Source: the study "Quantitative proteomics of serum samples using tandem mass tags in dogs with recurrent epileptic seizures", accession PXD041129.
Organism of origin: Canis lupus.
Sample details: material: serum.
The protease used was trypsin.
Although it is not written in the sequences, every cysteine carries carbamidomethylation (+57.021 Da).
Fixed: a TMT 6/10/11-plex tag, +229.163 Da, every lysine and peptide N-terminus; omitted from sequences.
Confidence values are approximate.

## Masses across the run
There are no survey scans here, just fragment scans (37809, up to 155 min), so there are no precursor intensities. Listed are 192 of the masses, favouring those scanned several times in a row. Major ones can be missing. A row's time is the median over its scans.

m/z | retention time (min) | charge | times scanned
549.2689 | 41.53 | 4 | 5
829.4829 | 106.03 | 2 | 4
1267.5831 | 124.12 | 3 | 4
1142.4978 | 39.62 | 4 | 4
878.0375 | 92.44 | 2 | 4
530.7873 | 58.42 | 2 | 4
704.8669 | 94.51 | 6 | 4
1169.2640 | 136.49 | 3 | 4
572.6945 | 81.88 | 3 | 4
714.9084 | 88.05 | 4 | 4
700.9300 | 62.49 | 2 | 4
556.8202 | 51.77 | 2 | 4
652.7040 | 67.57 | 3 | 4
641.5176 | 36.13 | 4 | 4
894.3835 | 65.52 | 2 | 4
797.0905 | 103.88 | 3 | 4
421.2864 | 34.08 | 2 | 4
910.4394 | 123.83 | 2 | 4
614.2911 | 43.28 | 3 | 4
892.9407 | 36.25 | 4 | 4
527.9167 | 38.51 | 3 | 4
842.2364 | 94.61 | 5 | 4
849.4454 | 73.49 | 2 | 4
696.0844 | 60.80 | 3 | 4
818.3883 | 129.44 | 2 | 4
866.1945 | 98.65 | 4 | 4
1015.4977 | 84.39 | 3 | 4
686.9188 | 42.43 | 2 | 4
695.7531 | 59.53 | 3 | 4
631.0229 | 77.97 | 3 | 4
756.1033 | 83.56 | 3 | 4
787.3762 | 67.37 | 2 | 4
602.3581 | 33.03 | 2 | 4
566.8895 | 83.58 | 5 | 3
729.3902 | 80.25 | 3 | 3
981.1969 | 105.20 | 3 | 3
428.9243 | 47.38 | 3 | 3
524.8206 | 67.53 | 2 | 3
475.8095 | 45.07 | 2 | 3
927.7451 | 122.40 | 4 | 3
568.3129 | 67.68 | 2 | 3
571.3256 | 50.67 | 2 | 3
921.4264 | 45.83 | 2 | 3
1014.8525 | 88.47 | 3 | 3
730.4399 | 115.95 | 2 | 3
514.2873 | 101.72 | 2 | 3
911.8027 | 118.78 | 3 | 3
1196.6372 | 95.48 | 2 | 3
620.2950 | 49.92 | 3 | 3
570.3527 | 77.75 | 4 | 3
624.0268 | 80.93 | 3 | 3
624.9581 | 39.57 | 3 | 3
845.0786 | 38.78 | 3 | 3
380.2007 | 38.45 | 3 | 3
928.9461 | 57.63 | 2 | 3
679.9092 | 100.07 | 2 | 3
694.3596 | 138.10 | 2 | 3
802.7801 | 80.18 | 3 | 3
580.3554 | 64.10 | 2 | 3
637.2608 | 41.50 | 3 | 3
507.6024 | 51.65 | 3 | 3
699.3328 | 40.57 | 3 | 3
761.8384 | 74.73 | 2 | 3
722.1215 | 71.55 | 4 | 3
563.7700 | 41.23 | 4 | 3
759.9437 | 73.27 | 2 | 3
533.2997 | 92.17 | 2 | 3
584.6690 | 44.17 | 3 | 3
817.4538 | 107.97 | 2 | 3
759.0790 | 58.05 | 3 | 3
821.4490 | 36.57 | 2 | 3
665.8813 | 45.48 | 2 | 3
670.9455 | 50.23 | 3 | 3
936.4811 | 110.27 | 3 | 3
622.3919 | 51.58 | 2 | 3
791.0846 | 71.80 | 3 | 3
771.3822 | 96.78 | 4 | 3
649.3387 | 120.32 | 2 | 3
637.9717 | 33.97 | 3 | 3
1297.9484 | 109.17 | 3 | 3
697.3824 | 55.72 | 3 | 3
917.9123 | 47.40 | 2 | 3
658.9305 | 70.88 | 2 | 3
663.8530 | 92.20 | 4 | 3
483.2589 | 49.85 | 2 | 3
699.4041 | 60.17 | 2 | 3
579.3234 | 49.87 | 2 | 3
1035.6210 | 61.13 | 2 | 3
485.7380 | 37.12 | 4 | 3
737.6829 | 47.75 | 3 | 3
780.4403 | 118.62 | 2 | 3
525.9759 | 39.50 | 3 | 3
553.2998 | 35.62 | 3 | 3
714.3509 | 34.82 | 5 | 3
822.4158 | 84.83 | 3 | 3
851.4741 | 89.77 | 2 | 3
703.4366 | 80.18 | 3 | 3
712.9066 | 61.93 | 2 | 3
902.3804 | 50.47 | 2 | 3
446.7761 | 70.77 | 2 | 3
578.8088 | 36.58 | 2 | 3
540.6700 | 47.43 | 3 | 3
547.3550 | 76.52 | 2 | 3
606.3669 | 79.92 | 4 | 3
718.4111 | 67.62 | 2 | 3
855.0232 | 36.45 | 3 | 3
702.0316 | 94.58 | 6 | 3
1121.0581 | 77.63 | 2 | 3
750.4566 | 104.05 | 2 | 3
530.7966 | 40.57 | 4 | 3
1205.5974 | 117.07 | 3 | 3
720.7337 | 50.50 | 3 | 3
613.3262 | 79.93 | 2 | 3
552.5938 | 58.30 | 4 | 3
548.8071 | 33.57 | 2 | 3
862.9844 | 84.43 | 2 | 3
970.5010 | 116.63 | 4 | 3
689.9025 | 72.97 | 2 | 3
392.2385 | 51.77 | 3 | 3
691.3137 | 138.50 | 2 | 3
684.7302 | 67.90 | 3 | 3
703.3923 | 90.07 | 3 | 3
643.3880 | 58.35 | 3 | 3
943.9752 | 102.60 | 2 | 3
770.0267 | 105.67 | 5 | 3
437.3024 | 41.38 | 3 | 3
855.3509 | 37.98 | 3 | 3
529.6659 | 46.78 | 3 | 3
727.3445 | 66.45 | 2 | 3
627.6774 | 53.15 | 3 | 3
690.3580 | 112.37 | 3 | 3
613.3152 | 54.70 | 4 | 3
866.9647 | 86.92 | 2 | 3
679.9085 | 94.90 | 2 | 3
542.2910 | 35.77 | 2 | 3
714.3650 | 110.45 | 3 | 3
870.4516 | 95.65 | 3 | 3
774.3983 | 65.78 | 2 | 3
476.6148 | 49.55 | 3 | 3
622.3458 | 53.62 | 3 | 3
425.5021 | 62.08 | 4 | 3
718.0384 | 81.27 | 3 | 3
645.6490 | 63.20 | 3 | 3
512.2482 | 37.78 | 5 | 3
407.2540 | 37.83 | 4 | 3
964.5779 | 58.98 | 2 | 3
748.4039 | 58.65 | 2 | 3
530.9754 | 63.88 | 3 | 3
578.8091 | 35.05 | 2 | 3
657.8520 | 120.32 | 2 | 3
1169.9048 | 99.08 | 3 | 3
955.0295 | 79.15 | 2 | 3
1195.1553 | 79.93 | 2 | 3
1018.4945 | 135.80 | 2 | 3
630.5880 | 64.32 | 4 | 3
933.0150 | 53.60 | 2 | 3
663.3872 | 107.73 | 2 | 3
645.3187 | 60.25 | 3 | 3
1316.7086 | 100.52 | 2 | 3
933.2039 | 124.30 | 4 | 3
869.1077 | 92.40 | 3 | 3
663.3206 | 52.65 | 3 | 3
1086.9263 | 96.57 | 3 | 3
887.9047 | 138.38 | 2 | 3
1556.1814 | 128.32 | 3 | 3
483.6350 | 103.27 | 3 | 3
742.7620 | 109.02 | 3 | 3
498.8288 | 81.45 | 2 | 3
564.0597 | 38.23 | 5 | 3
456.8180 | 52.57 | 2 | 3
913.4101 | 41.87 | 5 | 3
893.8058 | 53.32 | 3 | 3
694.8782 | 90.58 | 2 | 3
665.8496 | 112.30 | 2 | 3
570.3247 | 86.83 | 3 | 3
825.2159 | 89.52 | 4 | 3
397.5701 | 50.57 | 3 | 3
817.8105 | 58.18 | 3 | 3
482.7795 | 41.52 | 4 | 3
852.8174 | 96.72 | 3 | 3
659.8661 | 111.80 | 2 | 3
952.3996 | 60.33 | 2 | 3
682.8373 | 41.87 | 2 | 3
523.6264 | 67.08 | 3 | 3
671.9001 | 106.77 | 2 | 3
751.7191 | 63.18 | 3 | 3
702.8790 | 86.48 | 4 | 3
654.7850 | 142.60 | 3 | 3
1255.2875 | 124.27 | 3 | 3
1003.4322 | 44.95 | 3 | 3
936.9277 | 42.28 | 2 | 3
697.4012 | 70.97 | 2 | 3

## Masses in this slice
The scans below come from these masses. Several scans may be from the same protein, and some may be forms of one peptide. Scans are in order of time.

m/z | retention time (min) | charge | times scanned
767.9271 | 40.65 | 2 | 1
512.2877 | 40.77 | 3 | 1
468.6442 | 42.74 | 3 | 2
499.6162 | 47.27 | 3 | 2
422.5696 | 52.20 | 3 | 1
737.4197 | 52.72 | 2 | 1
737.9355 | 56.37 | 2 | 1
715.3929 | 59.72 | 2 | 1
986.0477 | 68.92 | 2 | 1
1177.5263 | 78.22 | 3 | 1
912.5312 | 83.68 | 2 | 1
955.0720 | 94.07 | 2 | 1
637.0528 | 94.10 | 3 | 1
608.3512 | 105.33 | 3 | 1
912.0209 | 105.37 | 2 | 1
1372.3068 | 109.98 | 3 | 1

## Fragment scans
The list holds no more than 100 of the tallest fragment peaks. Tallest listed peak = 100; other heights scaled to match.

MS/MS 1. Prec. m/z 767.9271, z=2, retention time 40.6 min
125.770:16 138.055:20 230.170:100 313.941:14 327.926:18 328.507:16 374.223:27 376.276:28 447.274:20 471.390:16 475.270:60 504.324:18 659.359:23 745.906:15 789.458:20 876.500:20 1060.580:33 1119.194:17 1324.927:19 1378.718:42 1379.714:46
Proposed sequence: SGTPSSPTSQK
Probability: 0.99
Fragment assignments: y1 at 376.28, y5 at 789.46, y6 at 876.50, y8 at 1060.58, b2 at 374.22, b3 at 475.27, b5 at 659.36, a3 at 447.27, whole tag at 230.17

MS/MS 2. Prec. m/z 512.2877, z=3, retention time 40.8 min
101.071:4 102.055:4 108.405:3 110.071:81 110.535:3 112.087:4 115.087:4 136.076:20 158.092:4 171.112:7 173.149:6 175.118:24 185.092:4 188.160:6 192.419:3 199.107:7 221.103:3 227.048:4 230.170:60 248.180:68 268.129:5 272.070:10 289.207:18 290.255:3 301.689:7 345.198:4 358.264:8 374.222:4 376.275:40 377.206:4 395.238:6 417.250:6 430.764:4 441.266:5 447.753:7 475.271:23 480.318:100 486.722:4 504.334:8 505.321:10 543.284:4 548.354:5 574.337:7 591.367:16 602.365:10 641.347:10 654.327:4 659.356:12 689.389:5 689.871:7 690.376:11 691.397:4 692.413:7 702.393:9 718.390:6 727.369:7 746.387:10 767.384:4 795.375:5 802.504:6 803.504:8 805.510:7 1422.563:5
The same neutral mass as scan 1, at another charge and at about the same time. Shared peaks include that scan's b2, b3, b5 and y1.
Proposed sequence: SGTPSSPTSQK
Probability: 0.99
Fragment assignments: y1 at 376.28, y2 at 504.33, y3 at 591.37, y4 at 692.41, y5++ at 395.24, b2 at 374.22, b3 at 475.27, b5 at 659.36, b6 at 746.39, y1-H2O at 358.26, y3-NH3 at 574.34, b5-H2O at 641.35, a1 at 289.21, a6 at 718.39, imm. Q at 101.07, whole tag at 230.17

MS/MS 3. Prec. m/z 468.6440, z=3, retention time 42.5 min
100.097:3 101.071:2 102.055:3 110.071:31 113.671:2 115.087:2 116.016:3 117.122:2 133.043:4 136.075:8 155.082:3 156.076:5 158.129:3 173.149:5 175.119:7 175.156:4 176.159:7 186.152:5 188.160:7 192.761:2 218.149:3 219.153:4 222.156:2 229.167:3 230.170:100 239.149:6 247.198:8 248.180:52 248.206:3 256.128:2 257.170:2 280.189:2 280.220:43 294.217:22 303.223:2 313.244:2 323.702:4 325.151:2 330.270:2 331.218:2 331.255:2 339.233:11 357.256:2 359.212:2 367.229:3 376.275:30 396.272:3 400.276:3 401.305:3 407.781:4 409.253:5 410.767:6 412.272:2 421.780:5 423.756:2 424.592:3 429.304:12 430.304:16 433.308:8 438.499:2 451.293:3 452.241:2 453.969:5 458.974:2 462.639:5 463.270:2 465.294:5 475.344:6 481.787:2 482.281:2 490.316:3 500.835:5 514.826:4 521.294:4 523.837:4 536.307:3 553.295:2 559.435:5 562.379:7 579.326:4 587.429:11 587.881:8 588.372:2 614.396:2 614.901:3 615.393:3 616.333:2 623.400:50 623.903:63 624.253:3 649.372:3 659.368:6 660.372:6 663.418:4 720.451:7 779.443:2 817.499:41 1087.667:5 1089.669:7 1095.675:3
Proposed sequence: KPGTSVK
Probability: 0.99
Fragment assignments: y1 at 376.28, y2 at 475.34, y3 at 562.38, y4 at 663.42, y5 at 720.45, y6 at 817.50, y6++ at 409.25, b1 at 587.43, b1++ at 294.22, b4++ at 421.78, b5++ at 465.29, b6++ at 514.83, y4-NH3++ at 323.70, a1 at 559.44, precursor-H2O+++ at 462.64, internal PGT at 256.13, whole tag at 230.17

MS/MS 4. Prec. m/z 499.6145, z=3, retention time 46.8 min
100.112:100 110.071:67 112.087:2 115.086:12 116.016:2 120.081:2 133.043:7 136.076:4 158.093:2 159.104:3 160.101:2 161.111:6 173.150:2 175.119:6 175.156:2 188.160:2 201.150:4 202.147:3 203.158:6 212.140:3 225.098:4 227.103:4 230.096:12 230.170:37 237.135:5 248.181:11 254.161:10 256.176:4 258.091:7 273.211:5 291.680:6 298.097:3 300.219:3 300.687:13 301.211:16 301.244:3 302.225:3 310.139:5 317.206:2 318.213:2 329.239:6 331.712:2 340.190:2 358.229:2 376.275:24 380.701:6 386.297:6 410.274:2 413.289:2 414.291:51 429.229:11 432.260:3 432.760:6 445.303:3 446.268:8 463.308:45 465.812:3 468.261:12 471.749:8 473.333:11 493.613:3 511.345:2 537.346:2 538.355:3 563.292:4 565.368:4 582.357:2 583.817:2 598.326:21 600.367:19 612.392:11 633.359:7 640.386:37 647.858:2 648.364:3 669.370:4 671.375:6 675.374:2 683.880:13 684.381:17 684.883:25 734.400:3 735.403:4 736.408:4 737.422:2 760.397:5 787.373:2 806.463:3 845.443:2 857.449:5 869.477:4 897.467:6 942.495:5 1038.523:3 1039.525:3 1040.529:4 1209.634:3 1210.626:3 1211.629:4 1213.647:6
Proposed sequence: ALPEPCHSK
Probability: 0.99
Fragment assignments: y1 at 376.28, y2 at 463.31, y3 at 600.37, y3++ at 300.69, y4 at 760.40, y4++ at 380.70, y5 at 857.45, y5++ at 429.23, b2 at 414.29, b3 at 511.35, b4 at 640.39, b6 at 897.47, y3-H2O at 582.36, y3-H2O++ at 291.68, a1 at 273.21, a2 at 386.30, a4 at 612.39, a6 at 869.48, precursor-H2O+++ at 493.61, imm. H at 110.07, imm. C(cam) at 133.04, whole tag at 230.17

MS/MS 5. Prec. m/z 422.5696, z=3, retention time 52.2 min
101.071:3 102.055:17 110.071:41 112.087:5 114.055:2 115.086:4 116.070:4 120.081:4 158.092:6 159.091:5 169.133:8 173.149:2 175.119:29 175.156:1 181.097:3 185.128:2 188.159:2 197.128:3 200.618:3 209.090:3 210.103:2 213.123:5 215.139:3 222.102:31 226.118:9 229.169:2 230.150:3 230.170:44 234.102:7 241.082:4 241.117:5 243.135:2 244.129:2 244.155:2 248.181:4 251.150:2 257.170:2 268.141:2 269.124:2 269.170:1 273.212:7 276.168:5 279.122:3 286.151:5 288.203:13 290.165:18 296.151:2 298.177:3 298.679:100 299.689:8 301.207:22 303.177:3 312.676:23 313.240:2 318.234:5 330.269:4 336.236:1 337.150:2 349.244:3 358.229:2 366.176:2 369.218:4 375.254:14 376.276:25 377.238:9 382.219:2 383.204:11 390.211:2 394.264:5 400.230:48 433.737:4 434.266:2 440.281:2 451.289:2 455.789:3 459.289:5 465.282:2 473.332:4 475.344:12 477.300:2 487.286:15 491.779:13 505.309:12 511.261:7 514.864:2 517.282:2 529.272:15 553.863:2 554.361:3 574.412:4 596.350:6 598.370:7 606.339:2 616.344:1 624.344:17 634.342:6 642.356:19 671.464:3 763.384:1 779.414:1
Proposed sequence: AWHLEPQR
Probability: 0.99
Fragment assignments: y1 at 175.12, y2 at 303.18, y3 at 400.23, y3++ at 200.62, y4 at 529.27, y5 at 642.36, y6 at 779.41, y6++ at 390.21, b1 at 301.21, b2 at 487.29, b3 at 624.34, b3++ at 312.68, b4++ at 369.22, b5++ at 433.74, y1-NH3 at 158.09, y2-NH3 at 286.15, y3-H2O at 382.22, y3-NH3 at 383.20, y4-H2O at 511.26, b3-H2O at 606.34, a1 at 273.21, a2 at 459.29, a3 at 596.35, imm. Q at 101.07, imm. E at 102.06, imm. H at 110.07, imm. R-NH3 at 112.09, imm. W at 159.09, whole tag at 230.17

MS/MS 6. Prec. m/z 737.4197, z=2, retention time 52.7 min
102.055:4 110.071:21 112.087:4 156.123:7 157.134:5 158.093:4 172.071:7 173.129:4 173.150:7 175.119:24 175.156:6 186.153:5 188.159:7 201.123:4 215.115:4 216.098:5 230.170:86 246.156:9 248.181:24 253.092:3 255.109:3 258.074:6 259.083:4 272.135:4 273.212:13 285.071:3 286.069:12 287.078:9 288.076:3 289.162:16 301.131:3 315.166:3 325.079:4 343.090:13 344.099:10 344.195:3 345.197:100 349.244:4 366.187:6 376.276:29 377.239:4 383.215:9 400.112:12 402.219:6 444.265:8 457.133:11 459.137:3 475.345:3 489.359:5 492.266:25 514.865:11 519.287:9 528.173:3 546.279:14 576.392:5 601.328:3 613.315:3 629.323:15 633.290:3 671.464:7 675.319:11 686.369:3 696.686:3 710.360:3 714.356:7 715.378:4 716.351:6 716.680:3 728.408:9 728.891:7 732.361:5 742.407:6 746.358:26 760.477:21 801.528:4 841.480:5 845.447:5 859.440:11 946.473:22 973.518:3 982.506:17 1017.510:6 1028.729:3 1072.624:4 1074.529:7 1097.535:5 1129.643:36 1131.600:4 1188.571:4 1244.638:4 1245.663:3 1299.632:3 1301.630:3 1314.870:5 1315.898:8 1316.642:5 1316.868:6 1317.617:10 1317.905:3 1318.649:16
Proposed sequence: N[Deamidated]GPGGTPSSIK
Probability: 0.99
Fragment assignments: y1 at 376.28, y2 at 489.36, y3 at 576.39, y5 at 760.48, y9 at 1072.62, y10 at 1129.64, b1 at 345.20, b2 at 402.22, b5 at 613.32, b6 at 714.36, a6 at 686.37, precursor-H2O++ at 728.41, internal GGT at 216.10, whole tag at 230.17

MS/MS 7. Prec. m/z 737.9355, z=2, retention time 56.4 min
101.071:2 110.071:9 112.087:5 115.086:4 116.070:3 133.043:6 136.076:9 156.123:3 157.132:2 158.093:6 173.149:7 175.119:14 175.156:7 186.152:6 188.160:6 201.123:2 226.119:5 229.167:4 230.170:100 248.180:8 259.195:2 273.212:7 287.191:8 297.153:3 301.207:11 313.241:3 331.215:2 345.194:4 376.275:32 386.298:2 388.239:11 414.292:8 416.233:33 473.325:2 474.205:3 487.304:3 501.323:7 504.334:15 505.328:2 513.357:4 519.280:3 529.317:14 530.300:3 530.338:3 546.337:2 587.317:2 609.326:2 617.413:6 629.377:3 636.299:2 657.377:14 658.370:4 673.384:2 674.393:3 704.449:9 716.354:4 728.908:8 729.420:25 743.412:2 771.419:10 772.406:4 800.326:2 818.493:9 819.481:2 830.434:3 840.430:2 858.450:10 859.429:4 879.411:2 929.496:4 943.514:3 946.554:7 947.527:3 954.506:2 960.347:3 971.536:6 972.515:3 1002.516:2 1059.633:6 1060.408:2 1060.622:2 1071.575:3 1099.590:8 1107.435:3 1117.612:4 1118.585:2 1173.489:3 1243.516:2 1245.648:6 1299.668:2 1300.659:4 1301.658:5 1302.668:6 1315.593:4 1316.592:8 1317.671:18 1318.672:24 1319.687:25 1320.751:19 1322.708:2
Proposed sequence: GEIQNSLQK
Probability: 0.99
Fragment assignments: y1 at 376.28, y2 at 504.33, y3 at 617.41, y4 at 704.45, y5 at 818.49, y6 at 946.55, y7 at 1059.63, b1 at 287.19, b2 at 416.23, b3 at 529.32, b4 at 657.38, b5 at 771.42, b6 at 858.45, b7 at 971.54, b8 at 1099.59, y2-NH3 at 487.30, b7-NH3 at 954.51, a1 at 259.20, a2 at 388.24, a3 at 501.32, a4 at 629.38, precursor-NH3++ at 729.42, imm. Q at 101.07, whole tag at 230.17

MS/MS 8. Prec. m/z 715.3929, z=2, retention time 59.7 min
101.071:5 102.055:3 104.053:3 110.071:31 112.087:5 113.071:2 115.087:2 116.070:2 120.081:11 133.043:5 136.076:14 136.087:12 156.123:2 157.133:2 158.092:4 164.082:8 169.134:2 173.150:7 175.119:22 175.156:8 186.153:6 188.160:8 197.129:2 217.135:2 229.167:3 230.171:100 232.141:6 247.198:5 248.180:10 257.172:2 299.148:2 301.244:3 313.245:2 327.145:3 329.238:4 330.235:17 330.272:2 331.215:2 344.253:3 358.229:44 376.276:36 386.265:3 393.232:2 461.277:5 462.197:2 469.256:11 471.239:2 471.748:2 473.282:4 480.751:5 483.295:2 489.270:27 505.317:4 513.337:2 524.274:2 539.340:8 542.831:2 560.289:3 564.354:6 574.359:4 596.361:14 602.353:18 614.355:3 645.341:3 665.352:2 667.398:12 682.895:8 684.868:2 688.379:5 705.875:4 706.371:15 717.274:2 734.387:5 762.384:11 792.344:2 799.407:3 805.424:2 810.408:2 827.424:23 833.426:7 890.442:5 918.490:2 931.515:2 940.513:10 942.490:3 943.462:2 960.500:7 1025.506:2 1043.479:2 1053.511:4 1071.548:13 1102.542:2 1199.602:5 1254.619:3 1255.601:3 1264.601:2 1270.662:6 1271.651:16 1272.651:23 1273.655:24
Proposed sequence: QMICAGYK isolated at M+1
Probability: 0.99
Fragment assignments: y1 at 376.28, y2 at 539.34, y3 at 596.36, y4 at 667.40, y5 at 827.42, y6 at 940.51, y7 at 1071.55, b1 at 358.23, b2 at 489.27, b3 at 602.35, b4 at 762.38, b5 at 833.43, b6 at 890.44, b7 at 1053.51, y5-NH3 at 810.41, a1 at 330.24, a2 at 461.28, a3 at 574.36, a4 at 734.39, a5 at 805.42, a7 at 1025.51, precursor-NH3++ at 706.37, imm. Q at 101.07, imm. M at 104.05, imm. C(cam) at 133.04, imm. Y at 136.08, whole tag at 230.17

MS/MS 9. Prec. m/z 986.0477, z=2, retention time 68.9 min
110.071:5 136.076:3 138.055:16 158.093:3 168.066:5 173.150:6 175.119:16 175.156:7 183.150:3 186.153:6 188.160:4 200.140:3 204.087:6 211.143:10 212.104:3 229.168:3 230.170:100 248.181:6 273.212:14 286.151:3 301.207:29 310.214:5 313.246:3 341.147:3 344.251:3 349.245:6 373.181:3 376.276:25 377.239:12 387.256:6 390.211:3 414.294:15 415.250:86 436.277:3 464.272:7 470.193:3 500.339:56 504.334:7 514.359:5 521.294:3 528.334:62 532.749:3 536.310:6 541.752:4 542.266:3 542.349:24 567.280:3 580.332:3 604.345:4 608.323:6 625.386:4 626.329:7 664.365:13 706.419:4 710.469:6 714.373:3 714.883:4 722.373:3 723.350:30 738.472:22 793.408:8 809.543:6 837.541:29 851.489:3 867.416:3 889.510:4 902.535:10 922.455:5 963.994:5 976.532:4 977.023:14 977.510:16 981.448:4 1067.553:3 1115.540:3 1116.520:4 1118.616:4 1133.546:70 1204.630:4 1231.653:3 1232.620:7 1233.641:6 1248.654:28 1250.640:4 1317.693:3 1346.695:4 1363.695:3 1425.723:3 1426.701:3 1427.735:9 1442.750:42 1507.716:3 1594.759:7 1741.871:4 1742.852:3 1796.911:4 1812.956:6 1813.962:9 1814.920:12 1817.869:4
Proposed sequence: ANIPLVPNEECQK isolated at M+1
Probability: 0.99
Fragment assignments: y1 at 376.28, y2 at 504.33, y3 at 664.37, y4 at 793.41, y5 at 922.46, y7 at 1133.55, y7++ at 567.28, y8 at 1232.62, y10 at 1442.75, b1 at 301.21, b2 at 415.25, b3 at 528.33, b4 at 625.39, b5 at 738.47, b6 at 837.54, y7-H2O at 1115.54, y7-NH3 at 1116.52, y10-NH3 at 1425.72, a1 at 273.21, a2 at 387.26, a3 at 500.34, a6 at 809.54, precursor-H2O++ at 976.53, precursor-NH3++ at 977.02, internal IP-CO at 183.15, internal IP at 211.14, internal PN at 212.10, internal PLV at 310.21, internal PNE at 341.15, whole tag at 230.17

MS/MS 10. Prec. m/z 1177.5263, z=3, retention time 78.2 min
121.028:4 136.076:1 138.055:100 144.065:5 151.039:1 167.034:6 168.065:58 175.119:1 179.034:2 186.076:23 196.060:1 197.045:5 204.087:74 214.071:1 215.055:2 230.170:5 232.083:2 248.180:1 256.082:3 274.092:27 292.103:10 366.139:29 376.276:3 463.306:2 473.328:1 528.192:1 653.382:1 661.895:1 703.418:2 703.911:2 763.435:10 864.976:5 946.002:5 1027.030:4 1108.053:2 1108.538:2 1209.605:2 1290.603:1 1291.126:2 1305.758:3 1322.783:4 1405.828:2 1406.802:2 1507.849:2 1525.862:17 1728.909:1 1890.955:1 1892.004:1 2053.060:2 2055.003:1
Proposed sequence: GVNFNVSK plus an N-glycan near 2206 Da; its composition is open, taking the precursor as the M+2 isotope peak
Probability: 0.90
Fragment assignments: y1 at 376.28, y2 at 463.31, oxonium HexNAc fragment at 138.06, oxonium HexNAc fragment at 144.07, oxonium HexNAc-2H2O at 168.07, oxonium HexNAc-H2O at 186.08, oxonium HexNAc at 204.09, oxonium NeuAc-H2O at 274.09, oxonium NeuAc at 292.10, oxonium HexHexNAc at 366.14, oxonium Hex2HexNAc at 528.19, Y0++ at 661.90, Y1++ at 763.44, Y2++ at 864.98, Y3++ at 946.00, Y4++ at 1027.03, Y5++ at 1108.05, Y0 at 1322.78, Y1 at 1525.86, Y2 at 1728.91, Y4 at 2053.06, whole tag at 230.17

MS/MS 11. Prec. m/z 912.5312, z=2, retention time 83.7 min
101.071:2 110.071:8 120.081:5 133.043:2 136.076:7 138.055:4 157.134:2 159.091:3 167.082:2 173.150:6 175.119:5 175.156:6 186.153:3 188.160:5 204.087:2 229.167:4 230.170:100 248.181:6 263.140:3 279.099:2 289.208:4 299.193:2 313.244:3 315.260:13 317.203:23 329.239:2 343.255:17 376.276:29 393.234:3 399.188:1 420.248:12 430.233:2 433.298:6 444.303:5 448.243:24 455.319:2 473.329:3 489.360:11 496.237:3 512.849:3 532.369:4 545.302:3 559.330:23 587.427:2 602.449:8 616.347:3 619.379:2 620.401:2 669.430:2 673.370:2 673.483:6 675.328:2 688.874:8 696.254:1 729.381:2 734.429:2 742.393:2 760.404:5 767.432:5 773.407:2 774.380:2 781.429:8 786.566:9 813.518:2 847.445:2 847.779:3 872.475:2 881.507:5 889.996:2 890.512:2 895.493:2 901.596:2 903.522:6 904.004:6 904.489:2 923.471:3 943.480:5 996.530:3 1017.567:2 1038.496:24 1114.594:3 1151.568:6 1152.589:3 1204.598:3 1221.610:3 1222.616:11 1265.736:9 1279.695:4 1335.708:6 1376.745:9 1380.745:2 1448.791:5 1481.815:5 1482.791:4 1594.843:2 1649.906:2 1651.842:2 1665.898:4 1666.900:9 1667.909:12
Proposed sequence: ITDGGSYDIALIK
Probability: 0.99
Fragment assignments: y1 at 376.28, y2 at 489.36, y3 at 602.45, y4 at 673.48, y5 at 786.57, y6 at 901.60, y10 at 1265.74, y11 at 1380.75, y12 at 1481.82, b1 at 343.26, b2 at 444.30, b3 at 559.33, b4 at 616.35, b5 at 673.37, b6 at 760.40, b7 at 923.47, b8 at 1038.50, b9 at 1151.57, b10 at 1222.62, b11 at 1335.71, b12 at 1448.79, b6-H2O at 742.39, b10-H2O at 1204.60, a1 at 315.26, precursor-H2O++ at 903.52, precursor-NH3++ at 904.00, imm. Y at 136.08, whole tag at 230.17

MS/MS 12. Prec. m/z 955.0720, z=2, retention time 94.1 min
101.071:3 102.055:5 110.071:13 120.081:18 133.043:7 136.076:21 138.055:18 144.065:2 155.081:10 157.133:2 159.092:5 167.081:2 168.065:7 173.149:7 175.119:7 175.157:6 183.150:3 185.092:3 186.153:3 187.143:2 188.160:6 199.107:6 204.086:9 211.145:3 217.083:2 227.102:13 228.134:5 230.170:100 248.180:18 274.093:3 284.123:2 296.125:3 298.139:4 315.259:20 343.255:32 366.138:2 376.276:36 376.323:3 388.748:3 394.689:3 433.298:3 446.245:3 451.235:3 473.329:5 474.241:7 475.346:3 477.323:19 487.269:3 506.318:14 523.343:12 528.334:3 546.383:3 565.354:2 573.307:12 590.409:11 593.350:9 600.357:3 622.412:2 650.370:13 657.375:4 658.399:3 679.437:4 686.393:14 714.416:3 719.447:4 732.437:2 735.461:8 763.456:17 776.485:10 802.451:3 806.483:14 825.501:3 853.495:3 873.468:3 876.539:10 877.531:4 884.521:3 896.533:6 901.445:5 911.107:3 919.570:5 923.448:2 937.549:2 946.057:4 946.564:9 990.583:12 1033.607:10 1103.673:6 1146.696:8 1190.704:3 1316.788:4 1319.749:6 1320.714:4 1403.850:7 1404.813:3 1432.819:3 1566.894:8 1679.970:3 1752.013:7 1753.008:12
Proposed sequence: IYSGILNLSEITK
Probability: 0.99
Fragment assignments: y1 at 376.28, y2 at 477.32, y3 at 590.41, y4 at 719.45, y5 at 806.48, y6 at 919.57, y7 at 1033.61, y8 at 1146.70, y10 at 1316.79, y12 at 1566.89, b1 at 343.26, b2 at 506.32, b3 at 593.35, b4 at 650.37, b5 at 763.46, b6 at 876.54, b7 at 990.58, b8 at 1103.67, b9 at 1190.70, b10 at 1319.75, b11 at 1432.82, a1 at 315.26, a3 at 565.35, a5 at 735.46, precursor-NH3++ at 946.56, imm. E at 102.06, imm. Y at 136.08, whole tag at 230.17

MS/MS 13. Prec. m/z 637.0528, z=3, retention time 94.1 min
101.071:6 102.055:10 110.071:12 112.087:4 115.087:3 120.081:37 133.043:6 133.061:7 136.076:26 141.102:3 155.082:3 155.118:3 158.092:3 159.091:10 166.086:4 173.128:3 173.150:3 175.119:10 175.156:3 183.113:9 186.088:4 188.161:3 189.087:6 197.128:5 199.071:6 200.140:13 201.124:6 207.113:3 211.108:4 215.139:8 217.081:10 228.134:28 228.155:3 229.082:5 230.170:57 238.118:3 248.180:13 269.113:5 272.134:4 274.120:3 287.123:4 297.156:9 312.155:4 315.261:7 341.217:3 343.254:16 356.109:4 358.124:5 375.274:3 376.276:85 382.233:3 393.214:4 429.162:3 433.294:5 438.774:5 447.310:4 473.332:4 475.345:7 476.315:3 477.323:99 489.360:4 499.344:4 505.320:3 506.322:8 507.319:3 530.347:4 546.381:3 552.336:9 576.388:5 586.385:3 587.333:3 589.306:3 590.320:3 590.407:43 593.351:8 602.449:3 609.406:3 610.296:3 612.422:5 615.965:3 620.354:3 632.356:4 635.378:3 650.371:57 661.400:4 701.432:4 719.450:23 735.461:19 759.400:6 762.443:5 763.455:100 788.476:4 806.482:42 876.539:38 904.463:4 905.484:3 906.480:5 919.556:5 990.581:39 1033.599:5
Same neutral mass as scan 12, at another charge and at about the same time. Shared peaks include scan 12's b5, b6, b7, y1, y2, y3, y4 and y5.
Proposed sequence: IYSGILNLSEITK
Probability: 0.99
Fragment assignments: y1 at 376.28, y2 at 477.32, y3 at 590.41, y4 at 719.45, y5 at 806.48, b1 at 343.25, b2 at 506.32, b3 at 593.35, b4 at 650.37, b5 at 763.46, b6 at 876.54, b7 at 990.58, y5-H2O at 788.48, b4-H2O at 632.36, a1 at 315.26, a5 at 735.46, internal LS-CO at 173.13, internal LS-H2O at 183.11, internal SE-CO at 189.09, internal IT-H2O at 197.13, internal SE-H2O at 199.07, internal LN-CO at 200.14, internal LS at 201.12, internal IT at 215.14, internal SE at 217.08, internal LN at 228.13, internal ILN at 341.22, imm. E at 102.06, imm. Y at 136.08, whole tag at 230.17

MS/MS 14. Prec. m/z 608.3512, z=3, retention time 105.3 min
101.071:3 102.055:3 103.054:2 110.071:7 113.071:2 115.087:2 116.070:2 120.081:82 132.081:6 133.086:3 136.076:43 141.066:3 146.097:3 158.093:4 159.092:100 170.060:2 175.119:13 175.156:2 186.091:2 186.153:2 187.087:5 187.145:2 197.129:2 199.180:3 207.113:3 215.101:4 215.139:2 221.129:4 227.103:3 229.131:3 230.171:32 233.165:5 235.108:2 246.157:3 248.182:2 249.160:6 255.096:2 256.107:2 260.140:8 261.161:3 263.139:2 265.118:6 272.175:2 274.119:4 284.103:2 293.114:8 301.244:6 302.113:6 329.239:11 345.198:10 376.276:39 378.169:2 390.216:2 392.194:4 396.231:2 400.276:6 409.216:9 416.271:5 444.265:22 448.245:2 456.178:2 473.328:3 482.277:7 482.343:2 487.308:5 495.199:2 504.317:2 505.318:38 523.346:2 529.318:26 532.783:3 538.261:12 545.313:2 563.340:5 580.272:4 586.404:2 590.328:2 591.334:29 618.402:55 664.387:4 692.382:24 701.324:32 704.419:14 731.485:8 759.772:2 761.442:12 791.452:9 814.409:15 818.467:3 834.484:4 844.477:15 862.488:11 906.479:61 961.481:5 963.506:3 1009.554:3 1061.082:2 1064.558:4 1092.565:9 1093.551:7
Proposed sequence: VAEYVDWILEK
Probability: 0.99
Fragment assignments: y1 at 376.28, y2 at 505.32, y3 at 618.40, y4 at 731.49, b1 at 329.24, b2 at 400.28, b3 at 529.32, b4 at 692.38, b5 at 791.45, b6 at 906.48, b7 at 1092.57, y2-H2O at 487.31, a1 at 301.24, a4 at 664.39, a7 at 1064.56, internal VD at 215.10, internal YV at 263.14, internal EY-CO at 265.12, internal DW-CO at 274.12, internal EY at 293.11, internal DW at 302.11, internal YVD at 378.17, imm. E at 102.06, imm. Y at 136.08, imm. W at 159.09, whole tag at 230.17
Probable second peptide in the scan: DVFLGTFLYEYAR (3+, m/z 608.33): y1 at 175.12, y2 at 246.16, b2 at 444.27, y4 at 538.26, b3 at 591.33, y5 at 701.32, b4 at 704.42, b5 at 761.44, y6 at 814.41, b6 at 862.49, y7 at 961.48, b7 at 1009.55

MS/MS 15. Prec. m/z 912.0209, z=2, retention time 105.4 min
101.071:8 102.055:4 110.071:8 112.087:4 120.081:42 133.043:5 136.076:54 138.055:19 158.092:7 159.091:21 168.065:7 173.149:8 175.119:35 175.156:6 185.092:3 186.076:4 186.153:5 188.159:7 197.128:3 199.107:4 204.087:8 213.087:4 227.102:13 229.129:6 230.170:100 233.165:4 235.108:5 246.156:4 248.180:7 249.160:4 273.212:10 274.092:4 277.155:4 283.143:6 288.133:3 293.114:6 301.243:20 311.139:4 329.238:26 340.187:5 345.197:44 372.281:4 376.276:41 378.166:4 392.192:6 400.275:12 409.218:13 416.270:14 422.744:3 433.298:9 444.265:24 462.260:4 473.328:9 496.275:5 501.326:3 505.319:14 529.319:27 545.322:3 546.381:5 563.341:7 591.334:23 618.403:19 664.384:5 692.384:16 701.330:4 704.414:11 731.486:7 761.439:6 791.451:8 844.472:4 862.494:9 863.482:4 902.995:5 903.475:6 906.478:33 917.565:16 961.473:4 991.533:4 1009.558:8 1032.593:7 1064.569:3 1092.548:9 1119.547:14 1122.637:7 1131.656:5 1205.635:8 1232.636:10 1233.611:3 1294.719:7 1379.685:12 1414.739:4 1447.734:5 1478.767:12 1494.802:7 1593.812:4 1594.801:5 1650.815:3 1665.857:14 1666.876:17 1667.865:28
Same neutral mass as scan 14, in a different charge state and at about the same time. Recurring here: that scan's b4, b5, b6, b7, y1, y2, y3 and y4.
Proposed sequence: VAEYVDWILEK
Probability: 0.99
Fragment assignments: y1 at 376.28, y2 at 505.32, y3 at 618.40, y4 at 731.49, y5 at 917.57, y6 at 1032.59, y7 at 1131.66, y8 at 1294.72, y10 at 1494.80, b1 at 329.24, b2 at 400.28, b3 at 529.32, b4 at 692.38, b5 at 791.45, b6 at 906.48, b7 at 1092.55, b8 at 1205.64, a1 at 301.24, a2 at 372.28, a3 at 501.33, a4 at 664.38, internal YVD at 378.17, imm. E at 102.06, imm. Y at 136.08, imm. W at 159.09, whole tag at 230.17
Probable second peptide in the scan: DVFLGTFLYEYAR (2+, m/z 911.98): y1 at 175.12, y2 at 246.16, y3 at 409.22, b2 at 444.27, b3 at 591.33, y5 at 701.33, b4 at 704.41, b5 at 761.44, y7 at 961.47, b7 at 1009.56, y9 at 1119.55, b8 at 1122.64, y10 at 1232.64, b10 at 1414.74, y12 at 1478.77

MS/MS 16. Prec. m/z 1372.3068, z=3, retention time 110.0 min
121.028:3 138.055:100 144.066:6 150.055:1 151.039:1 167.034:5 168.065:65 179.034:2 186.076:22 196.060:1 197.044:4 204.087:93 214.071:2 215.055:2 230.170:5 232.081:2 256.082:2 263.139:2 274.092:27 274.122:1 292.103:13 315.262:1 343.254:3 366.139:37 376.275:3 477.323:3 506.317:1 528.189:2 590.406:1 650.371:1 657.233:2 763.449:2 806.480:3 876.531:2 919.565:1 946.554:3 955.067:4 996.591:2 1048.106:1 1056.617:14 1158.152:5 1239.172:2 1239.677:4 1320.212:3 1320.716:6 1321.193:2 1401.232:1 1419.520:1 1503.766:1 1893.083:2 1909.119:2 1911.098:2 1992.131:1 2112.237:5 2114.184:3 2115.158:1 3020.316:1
Proposed sequence: IYSGILN[Glycan:HexNAc4Hex5NeuAc2]LSEITK isolated at M+1
Probability: 0.90
Fragment assignments: y1 at 376.28, y2 at 477.32, y3 at 590.41, y5 at 806.48, y6 at 919.57, b1 at 343.25, b2 at 506.32, b4 at 650.37, b5 at 763.45, b6 at 876.53, a1 at 315.26, oxonium HexNAc fragment at 138.06, oxonium HexNAc fragment at 144.07, oxonium HexNAc-2H2O at 168.07, oxonium HexNAc-H2O at 186.08, oxonium HexNAc at 204.09, oxonium NeuAc-H2O at 274.09, oxonium NeuAc at 292.10, oxonium HexHexNAc at 366.14, oxonium Hex2HexNAc at 528.19, oxonium HexHexNAcNeuAc at 657.23, Y0++ at 955.07, Y1++ at 1056.62, Y2++ at 1158.15, Y3++ at 1239.17, Y4++ at 1320.21, Y5++ at 1401.23, whole tag at 230.17, Y3++ isotope at 1239.68, Y4++ isotope at 1320.72

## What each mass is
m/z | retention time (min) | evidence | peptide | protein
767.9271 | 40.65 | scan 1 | SGTPSSPTSQK | KLKB1
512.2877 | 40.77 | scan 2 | SGTPSSPTSQK | KLKB1
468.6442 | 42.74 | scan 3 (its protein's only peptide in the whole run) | KPGTSVK | Ig-like domain-containing protein (A0A8C0S8A5) (rests on one peptide)
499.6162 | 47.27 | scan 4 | ALPEPCHSK | KLKB1
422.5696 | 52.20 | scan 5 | AWHLEPQR | KLKB1
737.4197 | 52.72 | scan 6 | N[Deamidated]GPGGTPSSIK | KLKB1
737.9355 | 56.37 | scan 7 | GEIQNSLQK | KLKB1
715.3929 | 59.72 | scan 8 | QMICAGYK isolated at M+1 | KLKB1
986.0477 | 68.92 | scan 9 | ANIPLVPNEECQK isolated at M+1 | KLKB1
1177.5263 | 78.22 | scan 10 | GVNFNVSK, glycosylated (about 2206 Da of glycan, composition uncertain), taking the precursor as the M+2 isotope peak | KLKB1
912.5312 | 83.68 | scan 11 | ITDGGSYDIALIK | KLKB1
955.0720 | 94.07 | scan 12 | IYSGILNLSEITK | KLKB1
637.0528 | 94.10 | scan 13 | IYSGILNLSEITK | KLKB1
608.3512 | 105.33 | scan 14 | VAEYVDWILEK | KLKB1
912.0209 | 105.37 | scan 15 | VAEYVDWILEK | KLKB1
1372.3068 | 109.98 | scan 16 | IYSGILN[Glycan:HexNAc4Hex5NeuAc2]LSEITK isolated at M+1 | KLKB1

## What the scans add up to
- Scans 1, 2, 4, 5, 6, 7, 8, 9, 10, 11, 12, 13, 14, 15 and 16: 11 peptides of Plasma kallikrein (KLKB1, A0A8C0NP43). These scans cover residues 572-579, 619-629, 695-702, 712-722, 736-744, 896-908, 926-938, 979-1000, 1010-1017 and 1064-1074 of its 1085 residues.